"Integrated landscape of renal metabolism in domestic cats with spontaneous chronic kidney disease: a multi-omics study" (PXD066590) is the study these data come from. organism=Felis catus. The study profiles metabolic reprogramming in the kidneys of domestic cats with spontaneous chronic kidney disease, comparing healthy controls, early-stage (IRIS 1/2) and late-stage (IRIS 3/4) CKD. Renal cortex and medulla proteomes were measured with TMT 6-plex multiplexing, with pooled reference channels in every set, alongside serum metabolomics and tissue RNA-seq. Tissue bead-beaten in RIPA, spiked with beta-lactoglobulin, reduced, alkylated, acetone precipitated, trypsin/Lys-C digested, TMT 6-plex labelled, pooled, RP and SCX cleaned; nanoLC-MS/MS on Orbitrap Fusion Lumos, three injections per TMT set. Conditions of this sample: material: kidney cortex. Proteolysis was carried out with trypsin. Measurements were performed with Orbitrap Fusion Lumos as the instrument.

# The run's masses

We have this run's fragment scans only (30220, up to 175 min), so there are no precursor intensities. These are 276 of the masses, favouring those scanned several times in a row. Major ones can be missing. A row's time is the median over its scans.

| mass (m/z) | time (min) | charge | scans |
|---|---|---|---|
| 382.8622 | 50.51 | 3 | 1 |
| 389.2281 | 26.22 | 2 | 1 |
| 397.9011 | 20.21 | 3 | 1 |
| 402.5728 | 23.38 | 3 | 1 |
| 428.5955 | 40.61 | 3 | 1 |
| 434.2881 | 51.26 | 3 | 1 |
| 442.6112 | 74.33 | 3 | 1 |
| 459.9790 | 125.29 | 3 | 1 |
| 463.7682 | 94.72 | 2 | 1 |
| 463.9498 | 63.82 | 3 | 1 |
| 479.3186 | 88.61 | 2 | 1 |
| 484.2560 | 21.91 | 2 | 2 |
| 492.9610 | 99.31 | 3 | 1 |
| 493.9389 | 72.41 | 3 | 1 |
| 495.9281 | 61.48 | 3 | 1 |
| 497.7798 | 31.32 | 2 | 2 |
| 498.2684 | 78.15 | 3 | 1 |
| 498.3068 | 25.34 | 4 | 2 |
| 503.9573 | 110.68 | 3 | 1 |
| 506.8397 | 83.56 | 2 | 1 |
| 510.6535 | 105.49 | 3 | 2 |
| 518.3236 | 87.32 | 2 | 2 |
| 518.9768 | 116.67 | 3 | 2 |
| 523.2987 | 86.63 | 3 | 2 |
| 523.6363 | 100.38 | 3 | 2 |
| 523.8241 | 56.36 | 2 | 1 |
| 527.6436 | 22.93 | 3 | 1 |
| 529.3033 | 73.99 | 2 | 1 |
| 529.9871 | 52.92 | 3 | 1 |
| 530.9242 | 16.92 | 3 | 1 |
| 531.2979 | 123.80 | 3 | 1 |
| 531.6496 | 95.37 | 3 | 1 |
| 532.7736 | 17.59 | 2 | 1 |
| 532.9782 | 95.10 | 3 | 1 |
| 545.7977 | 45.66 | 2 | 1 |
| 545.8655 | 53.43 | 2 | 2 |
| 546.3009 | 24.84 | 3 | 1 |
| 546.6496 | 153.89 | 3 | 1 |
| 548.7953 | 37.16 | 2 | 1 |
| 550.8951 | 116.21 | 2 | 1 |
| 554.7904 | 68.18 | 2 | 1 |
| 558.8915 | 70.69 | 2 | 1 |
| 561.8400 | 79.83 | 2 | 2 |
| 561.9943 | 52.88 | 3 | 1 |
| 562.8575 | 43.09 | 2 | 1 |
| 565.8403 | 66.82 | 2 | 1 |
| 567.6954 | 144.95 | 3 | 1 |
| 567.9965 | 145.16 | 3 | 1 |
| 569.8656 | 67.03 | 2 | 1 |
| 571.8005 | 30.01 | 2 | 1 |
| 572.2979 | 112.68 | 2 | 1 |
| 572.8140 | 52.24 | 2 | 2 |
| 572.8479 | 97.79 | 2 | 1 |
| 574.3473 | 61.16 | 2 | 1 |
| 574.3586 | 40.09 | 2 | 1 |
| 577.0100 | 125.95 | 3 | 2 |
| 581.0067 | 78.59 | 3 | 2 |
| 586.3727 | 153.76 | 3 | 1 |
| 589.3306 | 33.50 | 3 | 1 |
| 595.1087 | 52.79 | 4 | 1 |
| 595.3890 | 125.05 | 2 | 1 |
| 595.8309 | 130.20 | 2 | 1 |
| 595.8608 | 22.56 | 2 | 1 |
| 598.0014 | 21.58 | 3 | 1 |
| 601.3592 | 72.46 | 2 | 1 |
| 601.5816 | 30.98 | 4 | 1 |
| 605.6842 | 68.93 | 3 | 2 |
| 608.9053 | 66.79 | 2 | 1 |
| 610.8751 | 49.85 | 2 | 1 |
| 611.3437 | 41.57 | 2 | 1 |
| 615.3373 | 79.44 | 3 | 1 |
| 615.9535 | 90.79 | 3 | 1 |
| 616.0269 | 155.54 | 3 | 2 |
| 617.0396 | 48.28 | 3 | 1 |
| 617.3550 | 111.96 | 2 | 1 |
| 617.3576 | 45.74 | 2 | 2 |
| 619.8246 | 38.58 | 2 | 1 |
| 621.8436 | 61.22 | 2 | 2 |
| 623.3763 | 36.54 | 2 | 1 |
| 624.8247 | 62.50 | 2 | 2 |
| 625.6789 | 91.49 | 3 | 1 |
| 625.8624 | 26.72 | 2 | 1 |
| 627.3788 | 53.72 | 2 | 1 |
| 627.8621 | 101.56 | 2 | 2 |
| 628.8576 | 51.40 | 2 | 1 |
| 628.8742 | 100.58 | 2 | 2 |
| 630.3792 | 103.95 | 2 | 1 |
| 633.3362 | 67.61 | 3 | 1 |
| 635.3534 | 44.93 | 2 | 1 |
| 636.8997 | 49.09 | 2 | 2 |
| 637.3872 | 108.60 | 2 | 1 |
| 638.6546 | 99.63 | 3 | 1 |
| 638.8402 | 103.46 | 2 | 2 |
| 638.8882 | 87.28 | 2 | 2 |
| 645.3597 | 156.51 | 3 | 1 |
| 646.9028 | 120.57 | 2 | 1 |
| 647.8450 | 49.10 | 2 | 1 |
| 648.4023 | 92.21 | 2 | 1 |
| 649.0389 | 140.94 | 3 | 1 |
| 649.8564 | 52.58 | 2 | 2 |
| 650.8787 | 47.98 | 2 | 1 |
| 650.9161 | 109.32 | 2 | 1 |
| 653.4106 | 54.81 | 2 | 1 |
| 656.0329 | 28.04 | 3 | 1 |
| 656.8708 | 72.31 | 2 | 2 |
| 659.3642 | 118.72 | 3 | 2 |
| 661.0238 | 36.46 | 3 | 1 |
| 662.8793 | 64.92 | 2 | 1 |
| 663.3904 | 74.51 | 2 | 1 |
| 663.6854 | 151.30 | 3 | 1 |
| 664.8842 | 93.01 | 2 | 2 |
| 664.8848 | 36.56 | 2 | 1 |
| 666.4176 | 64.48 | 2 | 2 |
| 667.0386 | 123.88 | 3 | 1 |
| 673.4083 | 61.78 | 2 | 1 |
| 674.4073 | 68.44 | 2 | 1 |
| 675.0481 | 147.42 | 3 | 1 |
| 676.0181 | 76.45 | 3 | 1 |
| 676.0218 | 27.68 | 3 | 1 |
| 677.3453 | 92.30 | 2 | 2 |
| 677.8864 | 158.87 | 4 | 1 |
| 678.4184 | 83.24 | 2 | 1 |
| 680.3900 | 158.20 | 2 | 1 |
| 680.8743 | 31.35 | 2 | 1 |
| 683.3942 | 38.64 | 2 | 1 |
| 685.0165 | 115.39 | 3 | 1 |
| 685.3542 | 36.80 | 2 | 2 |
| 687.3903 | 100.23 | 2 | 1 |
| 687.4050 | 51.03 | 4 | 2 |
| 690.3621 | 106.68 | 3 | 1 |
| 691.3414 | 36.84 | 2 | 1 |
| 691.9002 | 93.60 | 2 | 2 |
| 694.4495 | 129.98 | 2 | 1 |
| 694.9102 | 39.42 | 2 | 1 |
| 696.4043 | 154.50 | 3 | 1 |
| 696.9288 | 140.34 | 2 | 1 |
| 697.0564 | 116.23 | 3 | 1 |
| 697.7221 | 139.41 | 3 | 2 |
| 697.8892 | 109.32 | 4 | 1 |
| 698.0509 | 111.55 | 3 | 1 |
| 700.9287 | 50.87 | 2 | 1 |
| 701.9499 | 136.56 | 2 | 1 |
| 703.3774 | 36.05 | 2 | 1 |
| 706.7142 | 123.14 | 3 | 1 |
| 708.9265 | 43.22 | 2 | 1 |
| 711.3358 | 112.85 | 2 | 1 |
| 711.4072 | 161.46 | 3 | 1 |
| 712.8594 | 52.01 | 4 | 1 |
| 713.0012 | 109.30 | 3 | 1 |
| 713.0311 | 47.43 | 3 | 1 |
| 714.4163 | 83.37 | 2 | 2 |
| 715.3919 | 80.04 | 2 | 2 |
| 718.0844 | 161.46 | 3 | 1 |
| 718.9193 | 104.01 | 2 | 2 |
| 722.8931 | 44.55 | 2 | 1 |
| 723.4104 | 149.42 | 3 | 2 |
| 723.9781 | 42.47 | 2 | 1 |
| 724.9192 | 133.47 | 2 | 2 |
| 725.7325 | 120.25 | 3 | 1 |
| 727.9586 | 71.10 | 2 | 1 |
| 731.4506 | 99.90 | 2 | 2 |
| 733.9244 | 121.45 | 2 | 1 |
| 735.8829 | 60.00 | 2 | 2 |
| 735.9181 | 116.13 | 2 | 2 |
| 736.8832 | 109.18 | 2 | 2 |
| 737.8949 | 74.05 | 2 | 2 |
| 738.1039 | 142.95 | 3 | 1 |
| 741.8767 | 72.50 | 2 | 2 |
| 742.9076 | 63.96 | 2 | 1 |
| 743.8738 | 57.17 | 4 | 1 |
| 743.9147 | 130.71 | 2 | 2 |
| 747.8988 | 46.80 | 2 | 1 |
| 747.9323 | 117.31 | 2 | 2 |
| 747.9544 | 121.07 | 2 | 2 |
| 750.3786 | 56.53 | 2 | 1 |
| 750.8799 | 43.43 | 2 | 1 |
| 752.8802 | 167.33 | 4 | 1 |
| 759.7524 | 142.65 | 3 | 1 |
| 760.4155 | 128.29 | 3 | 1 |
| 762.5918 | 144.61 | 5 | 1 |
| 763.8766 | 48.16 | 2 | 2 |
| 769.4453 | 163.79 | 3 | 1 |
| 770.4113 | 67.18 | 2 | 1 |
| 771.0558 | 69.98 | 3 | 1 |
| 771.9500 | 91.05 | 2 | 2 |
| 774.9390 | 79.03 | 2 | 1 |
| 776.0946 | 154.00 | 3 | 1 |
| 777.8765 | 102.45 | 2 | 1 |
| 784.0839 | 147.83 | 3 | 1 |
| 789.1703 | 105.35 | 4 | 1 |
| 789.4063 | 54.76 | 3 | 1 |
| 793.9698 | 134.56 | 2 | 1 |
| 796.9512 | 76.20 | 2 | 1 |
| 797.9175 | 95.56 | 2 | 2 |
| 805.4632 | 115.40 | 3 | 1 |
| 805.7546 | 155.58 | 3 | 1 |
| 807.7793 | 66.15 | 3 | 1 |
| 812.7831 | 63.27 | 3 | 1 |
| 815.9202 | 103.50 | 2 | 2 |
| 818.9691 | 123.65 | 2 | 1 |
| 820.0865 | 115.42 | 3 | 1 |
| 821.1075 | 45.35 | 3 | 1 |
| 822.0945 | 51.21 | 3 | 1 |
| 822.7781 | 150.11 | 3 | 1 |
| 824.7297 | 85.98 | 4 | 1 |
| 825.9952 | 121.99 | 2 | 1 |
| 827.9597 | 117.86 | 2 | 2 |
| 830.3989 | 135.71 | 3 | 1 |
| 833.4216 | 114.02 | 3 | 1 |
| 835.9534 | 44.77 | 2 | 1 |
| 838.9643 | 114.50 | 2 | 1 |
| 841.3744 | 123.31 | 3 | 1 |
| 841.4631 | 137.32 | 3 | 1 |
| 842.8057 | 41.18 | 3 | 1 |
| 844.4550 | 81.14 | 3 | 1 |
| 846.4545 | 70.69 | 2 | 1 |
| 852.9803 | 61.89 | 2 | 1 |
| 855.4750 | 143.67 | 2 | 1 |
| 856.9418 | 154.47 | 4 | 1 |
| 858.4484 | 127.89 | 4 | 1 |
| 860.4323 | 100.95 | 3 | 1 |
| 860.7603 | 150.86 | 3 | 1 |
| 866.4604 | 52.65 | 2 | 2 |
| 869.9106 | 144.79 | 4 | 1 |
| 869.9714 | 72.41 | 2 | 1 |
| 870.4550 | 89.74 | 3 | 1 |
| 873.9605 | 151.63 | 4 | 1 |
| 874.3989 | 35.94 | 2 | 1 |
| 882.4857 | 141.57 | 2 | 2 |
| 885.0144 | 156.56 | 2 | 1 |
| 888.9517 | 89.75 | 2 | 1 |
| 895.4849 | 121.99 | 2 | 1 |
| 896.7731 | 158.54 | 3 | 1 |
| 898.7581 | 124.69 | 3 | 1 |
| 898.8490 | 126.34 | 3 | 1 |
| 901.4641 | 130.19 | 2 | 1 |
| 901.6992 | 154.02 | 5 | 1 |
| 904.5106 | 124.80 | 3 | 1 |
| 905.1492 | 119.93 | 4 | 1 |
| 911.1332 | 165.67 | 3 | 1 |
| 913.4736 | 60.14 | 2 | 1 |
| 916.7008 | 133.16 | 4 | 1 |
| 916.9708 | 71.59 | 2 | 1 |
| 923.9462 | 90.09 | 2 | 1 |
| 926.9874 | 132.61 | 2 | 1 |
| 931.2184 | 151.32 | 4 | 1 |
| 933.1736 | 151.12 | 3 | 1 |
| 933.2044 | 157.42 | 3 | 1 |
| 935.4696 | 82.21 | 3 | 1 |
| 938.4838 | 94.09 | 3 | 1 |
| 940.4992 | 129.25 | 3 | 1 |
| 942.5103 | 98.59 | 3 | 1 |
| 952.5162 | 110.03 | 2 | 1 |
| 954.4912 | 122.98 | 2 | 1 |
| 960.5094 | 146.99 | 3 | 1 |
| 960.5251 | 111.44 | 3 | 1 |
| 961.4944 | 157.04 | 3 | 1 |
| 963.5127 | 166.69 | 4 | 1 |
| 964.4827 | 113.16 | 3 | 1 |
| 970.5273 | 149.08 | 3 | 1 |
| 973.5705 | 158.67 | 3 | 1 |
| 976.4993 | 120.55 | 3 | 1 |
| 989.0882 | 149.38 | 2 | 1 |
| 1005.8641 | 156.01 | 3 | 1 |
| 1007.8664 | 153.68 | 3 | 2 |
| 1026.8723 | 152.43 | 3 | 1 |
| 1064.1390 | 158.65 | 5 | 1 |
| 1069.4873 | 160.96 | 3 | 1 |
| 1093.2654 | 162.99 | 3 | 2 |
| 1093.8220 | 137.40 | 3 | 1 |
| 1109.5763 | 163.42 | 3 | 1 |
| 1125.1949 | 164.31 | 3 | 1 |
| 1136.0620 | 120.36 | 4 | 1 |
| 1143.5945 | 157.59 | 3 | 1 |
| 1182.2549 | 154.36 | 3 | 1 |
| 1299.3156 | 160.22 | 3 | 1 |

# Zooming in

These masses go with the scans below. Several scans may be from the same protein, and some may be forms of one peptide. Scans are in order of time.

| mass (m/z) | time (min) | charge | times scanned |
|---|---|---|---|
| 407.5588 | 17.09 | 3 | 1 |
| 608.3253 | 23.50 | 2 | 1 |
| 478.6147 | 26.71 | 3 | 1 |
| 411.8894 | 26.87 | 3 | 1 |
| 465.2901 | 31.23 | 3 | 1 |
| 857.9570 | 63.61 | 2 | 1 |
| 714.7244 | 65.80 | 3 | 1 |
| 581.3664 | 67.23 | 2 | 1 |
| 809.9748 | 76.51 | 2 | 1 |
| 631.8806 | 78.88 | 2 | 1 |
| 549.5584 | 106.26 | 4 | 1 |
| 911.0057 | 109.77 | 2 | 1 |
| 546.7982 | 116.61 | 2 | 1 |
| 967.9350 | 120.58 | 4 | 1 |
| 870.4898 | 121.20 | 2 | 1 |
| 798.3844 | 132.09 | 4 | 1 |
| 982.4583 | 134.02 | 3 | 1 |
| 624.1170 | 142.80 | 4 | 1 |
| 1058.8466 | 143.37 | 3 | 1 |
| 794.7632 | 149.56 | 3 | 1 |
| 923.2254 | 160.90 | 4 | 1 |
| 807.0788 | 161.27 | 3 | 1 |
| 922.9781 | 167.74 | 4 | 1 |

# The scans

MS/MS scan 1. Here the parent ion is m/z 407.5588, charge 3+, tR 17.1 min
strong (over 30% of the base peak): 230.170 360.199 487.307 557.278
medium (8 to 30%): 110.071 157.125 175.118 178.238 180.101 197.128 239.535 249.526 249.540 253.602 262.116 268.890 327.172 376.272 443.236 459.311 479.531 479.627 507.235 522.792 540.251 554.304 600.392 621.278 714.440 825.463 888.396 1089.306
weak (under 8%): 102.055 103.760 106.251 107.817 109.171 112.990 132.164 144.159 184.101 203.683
Peptide: K[+229.1629]ELNM[+15.9949]GQR (confidence 0.80)
Protein: Medium-chain specific acyl-CoA dehydrogenase, mitochondrial (ALDH1A3, A0ABI7Y1A1), if the peptide is right
Peak assignments: 487.307 b2 | 230.170 whole tag | 557.278 y5-CH4SO | 360.199 y3 | 175.118 y1 | 443.236 y4-CH4SO | 459.311 a2 | 600.392 b3 | 621.278 y5 | 714.440 b4 | 507.235 y4 | 102.055 imm(E)

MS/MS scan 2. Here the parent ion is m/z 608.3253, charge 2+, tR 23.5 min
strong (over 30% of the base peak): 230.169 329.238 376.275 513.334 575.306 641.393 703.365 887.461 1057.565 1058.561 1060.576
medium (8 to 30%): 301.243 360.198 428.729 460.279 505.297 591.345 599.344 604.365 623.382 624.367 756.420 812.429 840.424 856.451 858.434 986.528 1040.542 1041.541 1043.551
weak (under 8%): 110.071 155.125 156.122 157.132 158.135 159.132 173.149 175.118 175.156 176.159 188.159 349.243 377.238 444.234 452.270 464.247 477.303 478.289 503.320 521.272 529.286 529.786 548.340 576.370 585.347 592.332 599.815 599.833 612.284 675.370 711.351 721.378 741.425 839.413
Peptide: [+229.1629]-FQVHDANR (confidence 0.90)
Protein: Pregnancy zone protein-like (PZP, A0ABI7YCX2)
Peak assignments: 230.169 whole tag | 360.198 y3 | 856.451 b5 | 1041.541 b7 | 604.365 b3 | 505.297 b2 | 428.729 b5++ | 175.118 y1 | 599.815 prec-NH3++ | 839.413 y7 | 377.238 b1 | 110.071 imm(H) | 741.425 b4 | 477.303 a2 | 521.272 b7++ | 711.351 y6 | 612.284 y5 | 349.243 a1 | 576.370 a3 | 464.247 b6++

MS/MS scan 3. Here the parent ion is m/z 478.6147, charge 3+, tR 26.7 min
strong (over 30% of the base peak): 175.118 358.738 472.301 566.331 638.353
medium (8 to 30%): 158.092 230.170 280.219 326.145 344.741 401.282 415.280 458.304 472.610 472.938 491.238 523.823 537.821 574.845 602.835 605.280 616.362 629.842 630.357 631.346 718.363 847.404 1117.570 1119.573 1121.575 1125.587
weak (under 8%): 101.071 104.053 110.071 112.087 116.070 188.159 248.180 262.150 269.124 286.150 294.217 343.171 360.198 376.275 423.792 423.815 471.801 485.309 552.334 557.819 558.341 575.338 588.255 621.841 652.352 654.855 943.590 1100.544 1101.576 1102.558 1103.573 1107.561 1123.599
Peptide: [+229.1629]-K[+229.1629]ELNMGQR (confidence 0.99)
Protein: Medium-chain specific acyl-CoA dehydrogenase, mitochondrial (ALDH1A3, A0ABI7Y1A1)
Peak assignments: 472.301 b4++ | 566.331 b6++ | 358.738 b2++ | 175.118 y1 | 230.170 whole tag | 630.357 b7++ | 537.821 b5++ | 718.363 y6 | 472.938 prec-NH3+++ | 847.404 y7 | 605.280 y5 | 415.280 b3++ | 472.610 prec-H2O+++ | 158.092 y1-NH3 | 491.238 y4 | 360.198 y3 | 112.087 imm(R-NH3) | 294.217 b1++ | 588.255 y5-NH3 | 101.071 imm(Q) | 104.053 imm(M) | 943.590 b4 | 286.150 y2-NH3 | 621.841 b7-NH3++ | 343.171 y3-NH3 | 557.819 b6-NH3++

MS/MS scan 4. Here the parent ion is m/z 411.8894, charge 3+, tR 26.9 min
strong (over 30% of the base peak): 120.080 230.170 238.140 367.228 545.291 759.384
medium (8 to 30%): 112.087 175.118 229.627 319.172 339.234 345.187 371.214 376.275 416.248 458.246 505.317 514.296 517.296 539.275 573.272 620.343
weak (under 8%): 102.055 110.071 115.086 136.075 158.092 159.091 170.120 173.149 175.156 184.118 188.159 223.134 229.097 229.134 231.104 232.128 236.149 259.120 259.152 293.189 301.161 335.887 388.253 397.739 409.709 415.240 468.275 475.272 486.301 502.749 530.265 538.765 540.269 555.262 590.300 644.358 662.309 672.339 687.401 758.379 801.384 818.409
Peptide: [+229.1629]-WEVDSGRR (confidence 0.99)
Protein: Medium-chain specific acyl-CoA dehydrogenase, mitochondrial (ALDH1A3, A0ABI7Y1A1)
Peak assignments: 238.140 y4++ | 545.291 b2 | 230.170 whole tag | 759.384 b4 | 175.118 y1 | 416.248 b1 | 458.246 y4-NH3 | 573.272 y5-NH3 | 371.214 y3-NH3 | 517.296 a2 | 229.627 y4-NH3++ | 112.087 imm(R-NH3) | 345.187 y6++ | 644.358 b3 | 475.272 y4 | 801.384 y7-NH3 | 158.092 y1-NH3 | 409.709 y7++ | 159.091 imm(W) | 388.253 a1 | 590.300 y5 | 672.339 y6-NH3 | 301.161 SGR internal | 229.134 y4-H2O++ | 102.055 imm(E) | 818.409 y7

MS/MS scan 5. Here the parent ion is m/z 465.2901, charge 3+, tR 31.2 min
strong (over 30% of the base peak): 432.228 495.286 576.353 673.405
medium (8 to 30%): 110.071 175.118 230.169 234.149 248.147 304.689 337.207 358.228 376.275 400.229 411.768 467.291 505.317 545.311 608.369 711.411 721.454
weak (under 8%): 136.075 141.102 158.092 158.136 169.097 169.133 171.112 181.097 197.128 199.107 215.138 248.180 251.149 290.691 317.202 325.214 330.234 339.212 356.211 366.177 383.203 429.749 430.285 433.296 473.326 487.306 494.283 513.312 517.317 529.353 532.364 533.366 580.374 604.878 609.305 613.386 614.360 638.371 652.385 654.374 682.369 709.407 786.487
Peptide: [+229.1629]-QHILPAEK[+229.1629] (confidence 0.99)
Protein: Acyl-CoA dehydrogenase family member 11 (ACAD11, A0ABI8A4X9)
Peak assignments: 495.286 b2 | 673.405 y4 | 576.353 y3 | 376.275 y1 | 230.169 whole tag | 505.317 y2 | 110.071 imm(H) | 608.369 b3 | 358.228 b1 | 248.147 b2++ | 337.207 y4++ | 467.291 a2 | 304.689 b3++ | 721.454 b4 | 141.102 PA-CO internal | 169.097 PA internal | 580.374 a3 | 786.487 y5 | 251.149 HI internal | 330.234 a1 | 487.306 y2-H2O

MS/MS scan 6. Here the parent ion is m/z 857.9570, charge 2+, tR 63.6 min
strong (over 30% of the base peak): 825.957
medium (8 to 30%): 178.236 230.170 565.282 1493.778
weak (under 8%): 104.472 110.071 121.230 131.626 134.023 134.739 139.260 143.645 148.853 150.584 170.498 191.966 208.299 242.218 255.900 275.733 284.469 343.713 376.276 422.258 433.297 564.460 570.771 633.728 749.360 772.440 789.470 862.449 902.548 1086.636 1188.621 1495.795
Peptide: [+229.1629]-GYDM[+15.9949]TIQVEGK[+229.1629] (confidence 0.90)
Protein: Pregnancy zone protein-like (PZP, A0ABI7YCX2)
Peak assignments: 825.957 prec-CH4SO++ | 230.170 whole tag | 565.282 b3 | 862.449 b6-CH4SO | 433.297 y2 | 1086.636 y8-CH4SO | 902.548 y6 | 789.470 y5 | 422.258 a2 | 376.276 y1 | 772.440 y5-NH3

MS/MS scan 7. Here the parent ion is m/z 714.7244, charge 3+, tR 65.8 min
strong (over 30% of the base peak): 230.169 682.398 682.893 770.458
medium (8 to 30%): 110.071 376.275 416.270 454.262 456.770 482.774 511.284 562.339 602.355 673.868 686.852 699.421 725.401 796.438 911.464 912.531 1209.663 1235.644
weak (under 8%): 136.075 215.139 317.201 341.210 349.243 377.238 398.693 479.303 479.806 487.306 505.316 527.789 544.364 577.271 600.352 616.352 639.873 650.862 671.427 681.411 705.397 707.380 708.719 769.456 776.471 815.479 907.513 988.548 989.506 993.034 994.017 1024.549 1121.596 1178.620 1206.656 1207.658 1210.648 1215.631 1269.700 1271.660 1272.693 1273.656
Peptide: [+229.1629]-SVPSVAHGGPLN[+0.9840]AYGEK[+229.1629] (confidence 0.99)
Protein: Pregnancy zone protein-like (PZP, A0ABI7YCX2)
Peak assignments: 770.458 b6 | 230.169 whole tag | 796.438 y5 | 110.071 imm(H) | 511.284 b9++ | 911.464 y6 | 376.275 y1 | 699.421 b5 | 725.401 y4 | 482.774 b8++ | 416.270 b2 | 673.868 b12++ | 562.339 y3 | 1235.644 y10 | 454.262 b7++ | 686.852 y11++ | 600.352 b4 | 616.352 b11++ | 1121.596 y8 | 1178.620 y9 | 671.427 a5 | 317.201 b1 | 907.513 b7 | 681.411 b5-H2O | 1024.549 y7 | 505.316 y2 | 136.075 imm(Y) | 708.719 prec-H2O+++ | 487.306 y2-H2O

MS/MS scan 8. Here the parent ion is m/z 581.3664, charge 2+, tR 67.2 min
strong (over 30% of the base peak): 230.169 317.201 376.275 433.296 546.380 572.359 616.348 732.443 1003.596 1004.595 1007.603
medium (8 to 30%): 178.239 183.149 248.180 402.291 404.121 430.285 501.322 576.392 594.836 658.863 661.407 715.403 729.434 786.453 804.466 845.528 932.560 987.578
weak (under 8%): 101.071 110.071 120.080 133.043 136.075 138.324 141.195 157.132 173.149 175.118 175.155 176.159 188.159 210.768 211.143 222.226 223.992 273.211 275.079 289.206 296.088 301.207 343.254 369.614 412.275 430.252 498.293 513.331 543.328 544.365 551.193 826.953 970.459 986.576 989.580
Peptide: [+229.1629]-SLADIGK[+229.1629] (confidence 0.98)
Protein: Anion exchange protein (SLC4A4, A0ABI7XV37)
Peak assignments: 616.348 b4 | 230.169 whole tag | 546.380 y3 | 376.275 y1 | 732.443 y5 | 433.296 y2 | 572.359 prec-H2O++ | 317.201 b1 | 430.285 b2 | 661.407 y4 | 845.528 y6 | 729.434 b5 | 402.291 a2 | 501.322 b3 | 786.453 b6 | 289.206 a1 | 412.275 b2-H2O

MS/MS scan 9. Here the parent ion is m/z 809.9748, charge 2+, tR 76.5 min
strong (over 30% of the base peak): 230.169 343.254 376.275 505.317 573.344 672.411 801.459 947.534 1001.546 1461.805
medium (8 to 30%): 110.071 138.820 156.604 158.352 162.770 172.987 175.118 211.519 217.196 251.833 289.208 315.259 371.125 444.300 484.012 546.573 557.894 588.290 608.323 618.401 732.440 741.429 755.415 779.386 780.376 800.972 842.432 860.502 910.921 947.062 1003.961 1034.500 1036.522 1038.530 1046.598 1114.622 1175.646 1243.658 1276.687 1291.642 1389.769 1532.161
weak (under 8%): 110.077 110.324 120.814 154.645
Peptide: [+229.1629]-LTEVSQNIEK[+229.1629] (confidence 0.99)
Protein: Formin binding protein 1 (FNBP1, A0ABI7YEJ4)
Peak assignments: 230.169 whole tag | 376.275 y1 | 573.344 b3 | 672.411 b4 | 801.459 prec-NH3++ | 947.534 y6 | 1001.546 b7 | 505.317 y2 | 343.254 b1 | 1046.598 y7 | 1243.658 b9 | 315.259 a1 | 1114.622 b8 | 1276.687 y9 | 860.502 y5 | 732.440 y4 | 444.300 b2 | 618.401 y3 | 1175.646 y8 | 741.429 b5-H2O | 800.972 prec-H2O++

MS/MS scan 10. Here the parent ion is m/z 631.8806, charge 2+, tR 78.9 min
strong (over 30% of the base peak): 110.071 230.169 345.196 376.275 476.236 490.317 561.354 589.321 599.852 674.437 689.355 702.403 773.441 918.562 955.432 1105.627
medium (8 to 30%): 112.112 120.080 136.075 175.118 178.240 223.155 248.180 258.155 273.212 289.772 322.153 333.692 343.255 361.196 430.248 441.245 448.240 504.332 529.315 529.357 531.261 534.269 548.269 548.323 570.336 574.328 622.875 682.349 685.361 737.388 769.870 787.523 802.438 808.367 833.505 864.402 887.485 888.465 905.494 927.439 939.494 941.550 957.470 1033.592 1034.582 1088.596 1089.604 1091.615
Peptide: [+229.1629]-DMLLANK[+229.1629] (confidence 0.99)
Protein: Large ribosomal subunit protein uL10 (RPLP0, A0ABI7ZXW2)
Peak assignments: 230.169 whole tag | 589.321 b3 | 345.196 b1 | 561.354 y3 | 702.403 b4 | 376.275 y1 | 476.236 b2 | 773.441 b5 | 490.317 y2 | 674.437 y4 | 918.562 y6 | 887.485 b6 | 787.523 y5 | 622.875 prec-H2O++ | 448.240 a2

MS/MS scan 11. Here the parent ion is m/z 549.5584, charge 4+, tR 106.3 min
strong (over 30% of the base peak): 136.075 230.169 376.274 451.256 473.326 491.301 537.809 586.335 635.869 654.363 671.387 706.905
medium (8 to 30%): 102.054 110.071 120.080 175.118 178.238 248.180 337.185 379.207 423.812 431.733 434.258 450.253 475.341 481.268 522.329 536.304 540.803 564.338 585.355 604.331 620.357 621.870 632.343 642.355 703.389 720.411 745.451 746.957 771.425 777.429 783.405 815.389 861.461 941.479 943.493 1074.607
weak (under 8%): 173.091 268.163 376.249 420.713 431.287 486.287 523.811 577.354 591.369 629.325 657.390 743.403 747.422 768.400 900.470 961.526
Peptide: [+229.1629]-FAREEVIPVAAEYDK[+229.1629] (confidence 0.99)
Protein: Medium-chain specific acyl-CoA dehydrogenase, mitochondrial (ALDH1A3, A0ABI7Y1A1)
Peak assignments: 376.274 y1 | 671.387 b10++ | 635.869 b9++ | 537.809 b7++ | 491.301 y2 | 654.363 y3 | 706.905 b11++ | 136.075 imm(Y) | 230.169 whole tag | 586.335 b8++ | 120.080 imm(F) | 771.425 b12++ | 481.268 b6++ | 102.054 imm(E) | 1074.607 b7 | 783.405 y4 | 431.733 b5++ | 961.526 b6 | 268.163 PVA internal

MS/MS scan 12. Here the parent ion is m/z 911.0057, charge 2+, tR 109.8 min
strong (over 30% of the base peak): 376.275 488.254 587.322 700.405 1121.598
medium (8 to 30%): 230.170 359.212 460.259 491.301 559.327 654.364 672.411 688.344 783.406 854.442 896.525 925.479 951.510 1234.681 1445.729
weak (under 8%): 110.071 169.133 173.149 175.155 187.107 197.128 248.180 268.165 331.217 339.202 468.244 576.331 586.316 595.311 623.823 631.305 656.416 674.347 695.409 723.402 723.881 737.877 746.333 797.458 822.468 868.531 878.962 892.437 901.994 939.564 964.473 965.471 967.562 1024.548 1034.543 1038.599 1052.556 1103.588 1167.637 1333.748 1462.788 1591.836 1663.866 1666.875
Compared with scan 11, the neutral mass is about 374.21 Da lighter. Recurring here: that scan's y1, y2, y3 and y4. Moved by the same mass: scan 11's b6 to 587.322 (b3 here), b7 to 700.405 (b4 here).
Peptide: [+229.1629]-EEVIPVAAEYDK[+229.1629] (confidence 0.99)
Protein: Medium-chain specific acyl-CoA dehydrogenase, mitochondrial (ALDH1A3, A0ABI7Y1A1)
Peak assignments: 1121.598 y8 | 587.322 b3 | 700.405 b4 | 488.254 b2 | 376.275 y1 | 230.170 whole tag | 559.327 a3 | 925.479 y6 | 654.364 y3 | 359.212 b1 | 1234.681 y9 | 854.442 y5 | 672.411 a4 | 783.406 y4 | 491.301 y2 | 460.259 a2 | 896.525 b6 | 1445.729 b11 | 967.562 b7 | 1024.548 y7 | 1462.788 y11 | 331.217 a1 | 1333.748 y10 | 797.458 b5 | 1038.599 b8 | 1103.588 y8-H2O | 1167.637 b9 | 901.994 prec-H2O++ | 268.165 PVA internal | 169.133 PV-CO internal | 468.244 PVAAE internal | 868.531 a6 | 631.305 PVAAEY internal | 339.202 PVAA internal | 939.564 a7 | 197.128 PV internal

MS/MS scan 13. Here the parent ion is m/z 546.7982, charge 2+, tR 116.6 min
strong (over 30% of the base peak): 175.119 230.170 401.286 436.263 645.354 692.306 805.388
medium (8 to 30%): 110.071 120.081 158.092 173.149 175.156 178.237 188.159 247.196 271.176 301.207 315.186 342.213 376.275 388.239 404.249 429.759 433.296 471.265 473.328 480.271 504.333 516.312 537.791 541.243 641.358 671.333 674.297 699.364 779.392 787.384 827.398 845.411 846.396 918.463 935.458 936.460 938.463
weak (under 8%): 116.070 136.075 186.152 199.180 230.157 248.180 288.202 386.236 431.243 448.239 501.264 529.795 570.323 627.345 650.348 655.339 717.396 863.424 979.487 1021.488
Peptide: [+229.1629]-AM[+15.9949]DELLR (confidence 0.90) / [+229.1629]-AM[+15.9949]EDLLR (confidence 0.05)
Protein: Cilia- and flagella-associated protein 58 central coiled coil domain-containing protein (CFAP58, A0ABI7VZK8)
Peak assignments (top candidate): 230.170 whole tag | 692.306 b4 | 175.119 y1 | 401.286 y3 | 805.388 b5 | 645.354 y5 | 537.791 prec-H2O++ | 674.297 b4-H2O | 271.176 y2-NH3 | 158.092 y1-NH3 | 301.207 b1 | 918.463 b6 | 787.384 b5-H2O | 627.345 y5-H2O | 448.239 b2 | 288.202 y2

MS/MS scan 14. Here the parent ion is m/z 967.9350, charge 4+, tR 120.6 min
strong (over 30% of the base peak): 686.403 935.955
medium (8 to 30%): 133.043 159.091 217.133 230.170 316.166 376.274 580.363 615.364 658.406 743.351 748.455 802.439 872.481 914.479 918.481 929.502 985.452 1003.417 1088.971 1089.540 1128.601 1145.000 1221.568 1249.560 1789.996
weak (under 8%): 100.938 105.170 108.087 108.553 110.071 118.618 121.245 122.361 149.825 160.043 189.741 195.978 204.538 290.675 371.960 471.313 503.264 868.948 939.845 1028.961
Peptide: no peptide assigned
Some peaks fit a peptide that may have been co-isolated: [+229.1629]-LQSGAWGC[+57.0215]C[+57.0215]PFAQAVC[+57.0215]C[+57.0215]EDHVHC[+57.0215]C[+57.0215]PAGFK[+229.1629], 4+, precursor 967.68. Ions: 376.274 y1 | 471.313 b2 | 580.363 y3 | 615.364 b4 | 686.403 b5 | 748.455 y5 | 872.481 b6 | 929.502 b7 | 1089.540 b8 | 1249.560 b9

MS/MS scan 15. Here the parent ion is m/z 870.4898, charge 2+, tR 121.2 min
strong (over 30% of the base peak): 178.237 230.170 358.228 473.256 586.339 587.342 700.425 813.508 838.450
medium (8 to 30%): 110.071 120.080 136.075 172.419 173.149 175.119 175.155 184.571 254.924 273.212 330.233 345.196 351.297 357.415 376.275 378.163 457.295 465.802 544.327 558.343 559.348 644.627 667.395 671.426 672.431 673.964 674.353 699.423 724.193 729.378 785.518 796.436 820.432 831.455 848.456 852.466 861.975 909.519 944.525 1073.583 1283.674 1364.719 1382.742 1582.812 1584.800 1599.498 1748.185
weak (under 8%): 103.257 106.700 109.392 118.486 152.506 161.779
Peptide: [+229.1629]-QVSTWIEQYK[+229.1629] (confidence 0.99)
Protein: Acyl-CoA dehydrogenase family member 11 (ACAD11, A0ABI8A4X9)
Peak assignments: 230.170 whole tag | 358.228 b1 | 376.275 y1 | 861.975 prec-NH3++ | 457.295 b2 | 1283.674 y8 | 1382.742 y9 | 909.519 y5 | 1073.583 b7 | 667.395 y3 | 544.327 b3 | 944.525 b6 | 330.233 a1 | 136.075 imm(Y) | 796.436 y4 | 1364.719 b9 | 831.455 b5

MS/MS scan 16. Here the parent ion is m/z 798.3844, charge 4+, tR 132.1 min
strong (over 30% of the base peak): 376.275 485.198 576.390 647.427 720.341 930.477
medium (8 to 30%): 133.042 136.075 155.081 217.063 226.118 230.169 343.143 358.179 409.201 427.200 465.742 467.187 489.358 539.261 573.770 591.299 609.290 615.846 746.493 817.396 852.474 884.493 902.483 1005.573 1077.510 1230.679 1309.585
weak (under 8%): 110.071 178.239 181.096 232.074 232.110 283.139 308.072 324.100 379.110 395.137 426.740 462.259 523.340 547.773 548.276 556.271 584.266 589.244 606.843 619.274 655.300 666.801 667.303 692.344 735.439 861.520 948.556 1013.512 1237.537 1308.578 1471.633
Peptide: [+229.1629]-MTEEPLM[+15.9949]C[+57.0215]AYC[+57.0215]VTEPGAGSDVASIK[+229.1629] (confidence 0.99)
Protein: Medium-chain specific acyl-CoA dehydrogenase, mitochondrial (ALDH1A3, A0ABI7Y1A1)
Peak assignments: 720.341 b4 | 376.275 y1 | 576.390 y3 | 647.427 y4 | 930.477 b6 | 485.198 PGAGSD internal | 489.358 y2 | 615.846 y11++ | 1077.510 b7 | 230.169 whole tag | 746.493 y5 | 1230.679 y11 | 358.179 PLM[+15.9949] internal | 1005.573 y8 | 591.299 b3 | 817.396 b5 | 1309.585 b9 M+1 | 136.075 imm(Y) | 226.118 PGA internal | 902.483 a6 | 133.042 imm(C(cam)) | 155.081 PG internal | 1308.578 b9 | 324.100 YC[+57.0215] internal | 692.344 a4 | 606.843 y11-H2O++ | 283.139 PGAG internal | 1471.633 b10 | 861.520 y6 | 395.137 C[+57.0215]AY internal | 379.110 M[+15.9949]C[+57.0215]A internal | 1013.512 b7-CH4SO | 948.556 y7 | 462.259 b2 | 308.072 M[+15.9949]C[+57.0215] internal | 589.244 PLM[+15.9949]C[+57.0215]A internal | 1237.537 b8 | 232.074 C[+57.0215]A internal

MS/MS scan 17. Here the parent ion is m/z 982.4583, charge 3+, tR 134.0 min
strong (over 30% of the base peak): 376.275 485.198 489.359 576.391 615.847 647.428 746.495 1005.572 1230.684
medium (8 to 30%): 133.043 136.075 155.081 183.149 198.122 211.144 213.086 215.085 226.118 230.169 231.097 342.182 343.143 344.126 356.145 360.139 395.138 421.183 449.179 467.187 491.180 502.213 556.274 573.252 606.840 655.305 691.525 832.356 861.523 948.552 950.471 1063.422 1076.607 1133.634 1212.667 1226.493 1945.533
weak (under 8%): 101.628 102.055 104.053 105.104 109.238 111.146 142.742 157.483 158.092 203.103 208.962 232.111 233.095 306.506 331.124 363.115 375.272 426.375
Relative to scan 16, this peptide measures about 245.16 Da lighter. The peaks in common include that scan's y3, y4, y5, y6, y7, y8, y11 and y11++. Moved by the same mass: scan 16's b7 to 832.356, b9 to 1063.422, b10 to 1226.493.
Peptide: MTEEPLMC[+57.0215]AYC[+57.0215]VTEPGAGSDVASIK[+229.1629] (confidence 0.99)
Protein: Medium-chain specific acyl-CoA dehydrogenase, mitochondrial (ALDH1A3, A0ABI7Y1A1)
Peak assignments: 647.428 y4 | 1230.684 y11 | 376.275 y1 | 576.391 y3 | 615.847 y11++ | 746.495 y5 | 485.198 PGAGSD internal | 1005.572 y8 | 489.359 y2 | 230.169 whole tag | 155.081 PG internal | 1133.634 y10 | 861.523 y6 | 948.552 y7 | 395.138 C[+57.0215]AY internal | 344.126 b3-H2O | 1076.607 y9 | 1063.422 b9 | 491.180 b4 | 136.075 imm(Y) | 1212.667 y11-H2O | 211.144 PL internal | 1226.493 b10 | 231.097 TE internal | 133.043 imm(C(cam)) | 183.149 PL-CO internal | 573.252 PLMC[+57.0215]A internal | 226.118 PGA internal | 832.356 b7 | 502.213 PLMC[+57.0215] internal | 213.086 TE-H2O internal | 606.840 y11-H2O++ | 342.182 PLM internal | 360.139 TEE internal | 356.145 EEP internal | 215.085 b2-H2O | 102.055 imm(E) | 233.095 b2 | 203.103 TE-CO internal | 363.115 MC[+57.0215]A internal | 331.124 AGSD internal | 104.053 imm(M)

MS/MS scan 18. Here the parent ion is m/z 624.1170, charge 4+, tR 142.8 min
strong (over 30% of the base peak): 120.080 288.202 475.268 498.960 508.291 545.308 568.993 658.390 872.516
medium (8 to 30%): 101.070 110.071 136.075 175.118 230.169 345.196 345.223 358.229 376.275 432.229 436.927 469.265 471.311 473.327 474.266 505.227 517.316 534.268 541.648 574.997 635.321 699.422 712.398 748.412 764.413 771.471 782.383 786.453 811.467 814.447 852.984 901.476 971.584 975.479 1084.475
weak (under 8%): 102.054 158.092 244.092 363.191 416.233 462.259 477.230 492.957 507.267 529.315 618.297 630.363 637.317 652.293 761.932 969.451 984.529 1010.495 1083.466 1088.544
Peptide: [+229.1629]-QLLDDHK[+229.1629]DVVTLLAEGLR (confidence 0.99)
Protein: Protein-serine/threonine kinase (BCKDK, A0ABI7XQ68)
Peak assignments: 475.268 b8+++ | 545.308 y5 | 658.390 y6 | 288.202 y2 | 872.516 y8 | 508.291 b9+++ | 230.169 whole tag | 699.422 b4 | 814.447 b5 | 771.471 y7 | 110.071 imm(H) | 345.223 y3 | 712.398 b8++ | 175.118 y1 | 971.584 y9 | 101.070 imm(Q) | 811.467 b10++ | 471.311 b2 | 574.997 b11+++ | 436.927 b7+++ | 852.984 b11-H2O++ | 358.229 b1 | 474.266 y4 | 102.054 imm(E) | 761.932 b9++ | 158.092 y1-NH3
Apparently also in the isolation window: [+229.1629]-DSLLQDGEFTMDLR, 3+, precursor 623.65. Ions: 432.229 b2 | 534.268 y4 | 635.321 y5 | 782.383 y6 | 786.453 b5 | 901.476 b6

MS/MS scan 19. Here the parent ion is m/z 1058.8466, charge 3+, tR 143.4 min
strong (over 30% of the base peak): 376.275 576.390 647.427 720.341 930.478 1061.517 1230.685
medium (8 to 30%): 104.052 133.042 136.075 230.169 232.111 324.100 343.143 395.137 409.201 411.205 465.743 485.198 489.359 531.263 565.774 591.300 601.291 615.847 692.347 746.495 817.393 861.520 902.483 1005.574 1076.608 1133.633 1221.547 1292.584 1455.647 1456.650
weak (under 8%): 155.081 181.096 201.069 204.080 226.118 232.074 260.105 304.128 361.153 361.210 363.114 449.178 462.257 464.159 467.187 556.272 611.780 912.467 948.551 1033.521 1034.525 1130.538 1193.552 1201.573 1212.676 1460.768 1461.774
Relative to scan 17, this peptide measures about 229.16 Da heavier. Recurring here: that scan's y5, y6, y7, y8, y9, y10, y11 and y11++. Moved by the same mass: that scan's b2 to 462.257, b4 to 720.341, b7 to 1061.517, b9 to 1292.584, b10 to 1455.647.
Peptide: [+229.1629]-MTEEPLMC[+57.0215]AYC[+57.0215]VTEPGAGSDVASIK[+229.1629] (confidence 0.99)
Protein: Medium-chain specific acyl-CoA dehydrogenase, mitochondrial (ALDH1A3, A0ABI7Y1A1)
Peak assignments: 1230.685 y11 | 720.341 b4 | 930.478 b6 | 1061.517 b7 | 376.275 y1 | 647.427 y4 | 576.390 y3 | 1005.574 y8 | 615.847 y11++ | 746.495 y5 | 343.143 C[+57.0215]VT-H2O internal | 133.042 imm(C(cam)) | 1292.584 b9 | 136.075 imm(Y) | 489.359 y2 | 1221.547 b8 | 591.300 b3 | 230.169 whole tag | 485.198 PGAGSD internal | 817.393 b5 | 104.052 imm(M) | 1456.650 b10 M+1 | 902.483 a6 | 395.137 C[+57.0215]AY internal | 232.111 C[+57.0215]V-CO internal | 1133.633 y10 | 1076.608 y9 | 1455.647 b10 | 692.347 a4 | 861.520 y6 | 324.100 YC[+57.0215] internal | 226.118 PGA internal | 232.074 C[+57.0215]A internal | 155.081 PG internal | 948.551 y7 | 1461.774 y13 M+1 | 462.257 b2 | 1460.768 y13 | 260.105 C[+57.0215]V internal | 1193.552 a8 | 1034.525 a7 M+1 | 1212.676 y11-H2O | 361.210 b1 | 1033.521 a7 | 361.153 C[+57.0215]VT internal | 363.114 MC[+57.0215]A internal | 912.467 b6-H2O | 204.080 C[+57.0215]A-CO internal

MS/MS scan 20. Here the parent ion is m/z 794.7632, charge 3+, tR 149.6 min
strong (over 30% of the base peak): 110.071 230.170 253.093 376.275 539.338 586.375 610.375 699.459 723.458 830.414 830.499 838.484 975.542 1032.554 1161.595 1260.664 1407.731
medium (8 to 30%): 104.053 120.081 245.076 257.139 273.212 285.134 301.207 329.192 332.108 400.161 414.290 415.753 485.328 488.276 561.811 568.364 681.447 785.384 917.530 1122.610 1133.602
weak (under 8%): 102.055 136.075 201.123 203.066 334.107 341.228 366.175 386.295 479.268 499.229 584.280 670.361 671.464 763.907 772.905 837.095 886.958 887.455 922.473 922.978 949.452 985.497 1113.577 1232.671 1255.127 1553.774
Peptide: [+229.1629]-AIATLMSDEVFHDIAYK[+229.1629] (confidence 0.99)
Protein: Anion exchange protein (SLC4A4, A0ABI7XV37)
Peak assignments: 838.484 y5 | 610.375 y3 | 699.459 b5 | 1161.595 b9 | 723.458 y4 | 539.338 y2 | 830.414 b13++ | 110.071 imm(H) | 376.275 y1 | 1032.554 b8 | 975.542 y6 | 230.170 whole tag | 1260.664 b10 | 830.499 b6 | 586.375 b4 | 253.093 HD internal | 1407.731 b11 | 400.161 FHD internal | 485.328 b3 | 488.276 y6++ | 1122.610 y7 | 301.207 b1 | 414.290 b2 | 120.081 imm(F) | 104.053 imm(M) | 917.530 b7 | 285.134 FH internal | 332.108 SDE internal | 568.364 b4-H2O | 681.447 b5-H2O | 257.139 FH-CO internal | 245.076 DE internal | 1133.602 a9 | 273.212 a1 | 561.811 y7++ | 887.455 b14++ M+1 | 386.295 a2 | 772.905 b12++ | 136.075 imm(Y) | 1232.671 a10 | 886.958 b14++ | 499.229 VFHD internal | 102.055 imm(E) | 366.175 HDI internal | 922.978 b15++ M+1 | 203.066 SD internal | 671.464 a5 | 479.268 y6-H2O++ | 334.107 MSD internal | 922.473 b15++

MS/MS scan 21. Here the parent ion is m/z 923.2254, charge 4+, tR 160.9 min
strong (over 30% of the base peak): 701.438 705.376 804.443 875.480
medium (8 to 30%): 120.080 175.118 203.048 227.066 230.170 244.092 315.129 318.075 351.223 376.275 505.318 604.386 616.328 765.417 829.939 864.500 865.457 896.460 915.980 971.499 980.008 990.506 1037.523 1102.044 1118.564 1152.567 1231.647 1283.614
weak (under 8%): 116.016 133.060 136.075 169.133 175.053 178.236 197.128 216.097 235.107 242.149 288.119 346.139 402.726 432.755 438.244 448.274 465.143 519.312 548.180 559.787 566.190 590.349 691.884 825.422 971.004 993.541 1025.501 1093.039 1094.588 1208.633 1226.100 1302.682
Peptide: [+229.1629]-AFAADVAN[+0.9840]QLATDAVQIFGGSGFNTEYPVEK[+229.1629] (confidence 0.98)
Protein: Medium-chain specific acyl-CoA dehydrogenase, mitochondrial (ALDH1A3, A0ABI7Y1A1)
Peak assignments: 701.438 y4 | 705.376 b5 | 875.480 b7 | 804.443 b6 | 505.318 y2 | 864.500 y5 | 1118.564 b9 | 376.275 y1 | 120.080 imm(F) | 244.092 N[+0.9840]Q internal | 351.223 y4++ | 230.170 whole tag | 604.386 y3 | 990.506 b8 | 315.129 AN[+0.9840]Q internal | 1231.647 b10 | 519.312 b3 | 288.119 ATD internal | 590.349 b4 | 993.541 y6 | 136.075 imm(Y) | 169.133 PV-CO internal | 216.097 NT internal | 1094.588 y7 | 448.274 b2 | 1208.633 y8 | 432.755 y5++ | 197.128 PV internal | 1302.682 b11 | 242.149 QL internal

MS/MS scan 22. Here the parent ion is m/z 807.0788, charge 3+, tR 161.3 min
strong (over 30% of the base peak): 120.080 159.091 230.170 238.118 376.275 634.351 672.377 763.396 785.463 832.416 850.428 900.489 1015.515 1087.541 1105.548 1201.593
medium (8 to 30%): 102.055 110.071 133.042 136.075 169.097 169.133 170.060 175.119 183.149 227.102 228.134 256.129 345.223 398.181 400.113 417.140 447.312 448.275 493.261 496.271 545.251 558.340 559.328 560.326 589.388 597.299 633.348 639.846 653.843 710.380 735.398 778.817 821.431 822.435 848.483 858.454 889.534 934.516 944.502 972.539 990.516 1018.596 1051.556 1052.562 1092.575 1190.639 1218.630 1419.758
Peptide: [+229.1629]-AFWESPASIWDDINNVGLR (confidence 0.99)
Protein: Dehydrogenase/reductase 1 (DHRS1, A0ABI8A5J3)
Peak assignments: 850.428 b5 | 1201.593 y10 | 1015.515 y9 | 763.396 b4 | 120.080 imm(F) | 159.091 imm(W) | 230.170 whole tag | 900.489 y8 | 1087.541 b8-H2O | 1105.548 b8 | 238.118 SPA-H2O internal | 785.463 y7 | 672.377 y6 | 832.416 b5-H2O | 634.351 b3 | 448.275 b2 | 345.223 y3 | 175.119 y1 | 822.435 a5 | 1218.630 b9 | 102.055 imm(E) | 417.140 WDD internal | 169.097 PA internal | 256.129 SPA internal | 228.134 IN internal | 1190.639 a9 | 735.398 a4 | 558.340 y5

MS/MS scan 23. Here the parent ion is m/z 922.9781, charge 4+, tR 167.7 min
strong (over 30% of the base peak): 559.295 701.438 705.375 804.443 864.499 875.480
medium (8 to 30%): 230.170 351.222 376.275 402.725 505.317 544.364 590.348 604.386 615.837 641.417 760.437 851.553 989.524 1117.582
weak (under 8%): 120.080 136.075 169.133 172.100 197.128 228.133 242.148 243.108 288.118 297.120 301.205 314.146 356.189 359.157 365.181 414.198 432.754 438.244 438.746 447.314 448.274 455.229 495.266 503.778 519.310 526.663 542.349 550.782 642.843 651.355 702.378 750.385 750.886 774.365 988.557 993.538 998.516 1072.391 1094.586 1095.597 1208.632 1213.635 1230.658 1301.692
Relative to scan 21, the neutral mass is about 0.99 Da lighter. The peaks in common include scan 21's y3, y4, y4++, y5, y5++, y6, y7 and y8. Moved by the same mass: that scan's b8 to 989.524, b9 to 1117.582, b10 to 1230.658, b11 to 1301.692.
Peptide: [+229.1629]-AFAADVANQLATDAVQIFGGSGFNTEYPVEK[+229.1629] (confidence 0.99)
Protein: Medium-chain specific acyl-CoA dehydrogenase, mitochondrial (ALDH1A3, A0ABI7Y1A1)
Peak assignments: 701.438 y4 | 705.375 b5 | 804.443 b6 | 875.480 b7 | 864.499 y5 | 505.317 y2 | 376.275 y1 | 351.222 y4++ | 989.524 b8 | 1117.582 b9 | 604.386 y3 | 230.170 whole tag | 590.348 b4 | 243.108 NQ internal | 993.538 y6 | 1230.658 b10 | 288.118 ATD internal | 169.133 PV-CO internal | 1208.632 y8 | 136.075 imm(Y) | 519.310 b3 | 120.080 imm(F) | 432.754 y5++ | 1301.692 b11 | 197.128 PV internal | 1094.586 y7 | 448.274 b2 | 359.157 ATDA internal | 242.148 QL internal | 750.385 y11++ | 414.198 DAVQ internal | 314.146 ANQ internal | 1213.635 b10-NH3 | 228.133 VQ internal | 301.205 b1 | 356.189 NQL internal

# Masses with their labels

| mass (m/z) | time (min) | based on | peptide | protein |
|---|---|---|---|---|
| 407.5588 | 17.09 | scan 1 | K[+229.1629]ELNM[+15.9949]GQR (uncertain) | ALDH1A3, if the peptide is right |
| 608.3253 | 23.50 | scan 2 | [+229.1629]-FQVHDANR | PZP |
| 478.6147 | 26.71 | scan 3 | [+229.1629]-K[+229.1629]ELNMGQR | ALDH1A3 |
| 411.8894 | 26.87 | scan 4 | [+229.1629]-WEVDSGRR | ALDH1A3 |
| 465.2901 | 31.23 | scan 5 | [+229.1629]-QHILPAEK[+229.1629] | ACAD11 |
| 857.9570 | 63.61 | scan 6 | [+229.1629]-GYDM[+15.9949]TIQVEGK[+229.1629] | PZP |
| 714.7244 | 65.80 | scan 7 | [+229.1629]-SVPSVAHGGPLN[+0.9840]AYGEK[+229.1629] | PZP |
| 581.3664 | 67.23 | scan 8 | [+229.1629]-SLADIGK[+229.1629] | SLC4A4 |
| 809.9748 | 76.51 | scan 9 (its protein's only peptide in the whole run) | [+229.1629]-LTEVSQNIEK[+229.1629] | FNBP1 (rests on one peptide) |
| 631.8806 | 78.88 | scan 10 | [+229.1629]-DMLLANK[+229.1629] | RPLP0 |
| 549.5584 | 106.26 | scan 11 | [+229.1629]-FAREEVIPVAAEYDK[+229.1629] | ALDH1A3 |
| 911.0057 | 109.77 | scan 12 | [+229.1629]-EEVIPVAAEYDK[+229.1629] | ALDH1A3 |
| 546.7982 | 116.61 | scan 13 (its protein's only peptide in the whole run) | [+229.1629]-AM[+15.9949]DELLR | CFAP58 (rests on one peptide) |
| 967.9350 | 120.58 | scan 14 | not assigned | - |
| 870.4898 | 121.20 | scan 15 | [+229.1629]-QVSTWIEQYK[+229.1629] | ACAD11 |
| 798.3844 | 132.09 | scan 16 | [+229.1629]-MTEEPLM[+15.9949]C[+57.0215]AYC[+57.0215]VTEPGAGSDVASIK[+229.1629] | ALDH1A3 |
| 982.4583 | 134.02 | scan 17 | MTEEPLMC[+57.0215]AYC[+57.0215]VTEPGAGSDVASIK[+229.1629] | ALDH1A3 |
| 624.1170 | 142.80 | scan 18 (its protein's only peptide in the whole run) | [+229.1629]-QLLDDHK[+229.1629]DVVTLLAEGLR | BCKDK (rests on one peptide) |
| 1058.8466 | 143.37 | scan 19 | [+229.1629]-MTEEPLMC[+57.0215]AYC[+57.0215]VTEPGAGSDVASIK[+229.1629] | ALDH1A3 |
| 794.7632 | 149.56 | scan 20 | [+229.1629]-AIATLMSDEVFHDIAYK[+229.1629] | SLC4A4 |
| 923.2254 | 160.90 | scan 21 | [+229.1629]-AFAADVAN[+0.9840]QLATDAVQIFGGSGFNTEYPVEK[+229.1629] | ALDH1A3 |
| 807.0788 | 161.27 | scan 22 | [+229.1629]-AFWESPASIWDDINNVGLR | DHRS1 |
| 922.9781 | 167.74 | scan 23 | [+229.1629]-AFAADVANQLATDAVQIFGGSGFNTEYPVEK[+229.1629] | ALDH1A3 |

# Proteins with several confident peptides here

- Scans 2, 6 and 7: 3 peptides of Pregnancy zone protein-like (PZP, A0ABI7YCX2). These scans cover residues 313-323, 624-640 and 1298-1305 of its 1485 residues.
- Scans 3, 4, 11, 12, 16, 17, 19, 21 and 23: 6 peptides of Medium-chain specific acyl-CoA dehydrogenase, mitochondrial (ALDH1A3, A0ABI7Y1A1). These scans cover residues 115-129, 209-233, 296-303, 402-409 and 419-449 of its 481 residues. Scan 1 may belong here too.
- Scans 5 and 15: 2 peptides of Acyl-CoA dehydrogenase family member 11 (ACAD11, A0ABI8A4X9). These scans cover residues 179-188 and 393-400 of its 781 residues.
- Scans 8 and 20: 2 peptides of Anion exchange protein (SLC4A4, A0ABI7XV37). These scans cover residues 258-264 and 410-426 of its 1148 residues.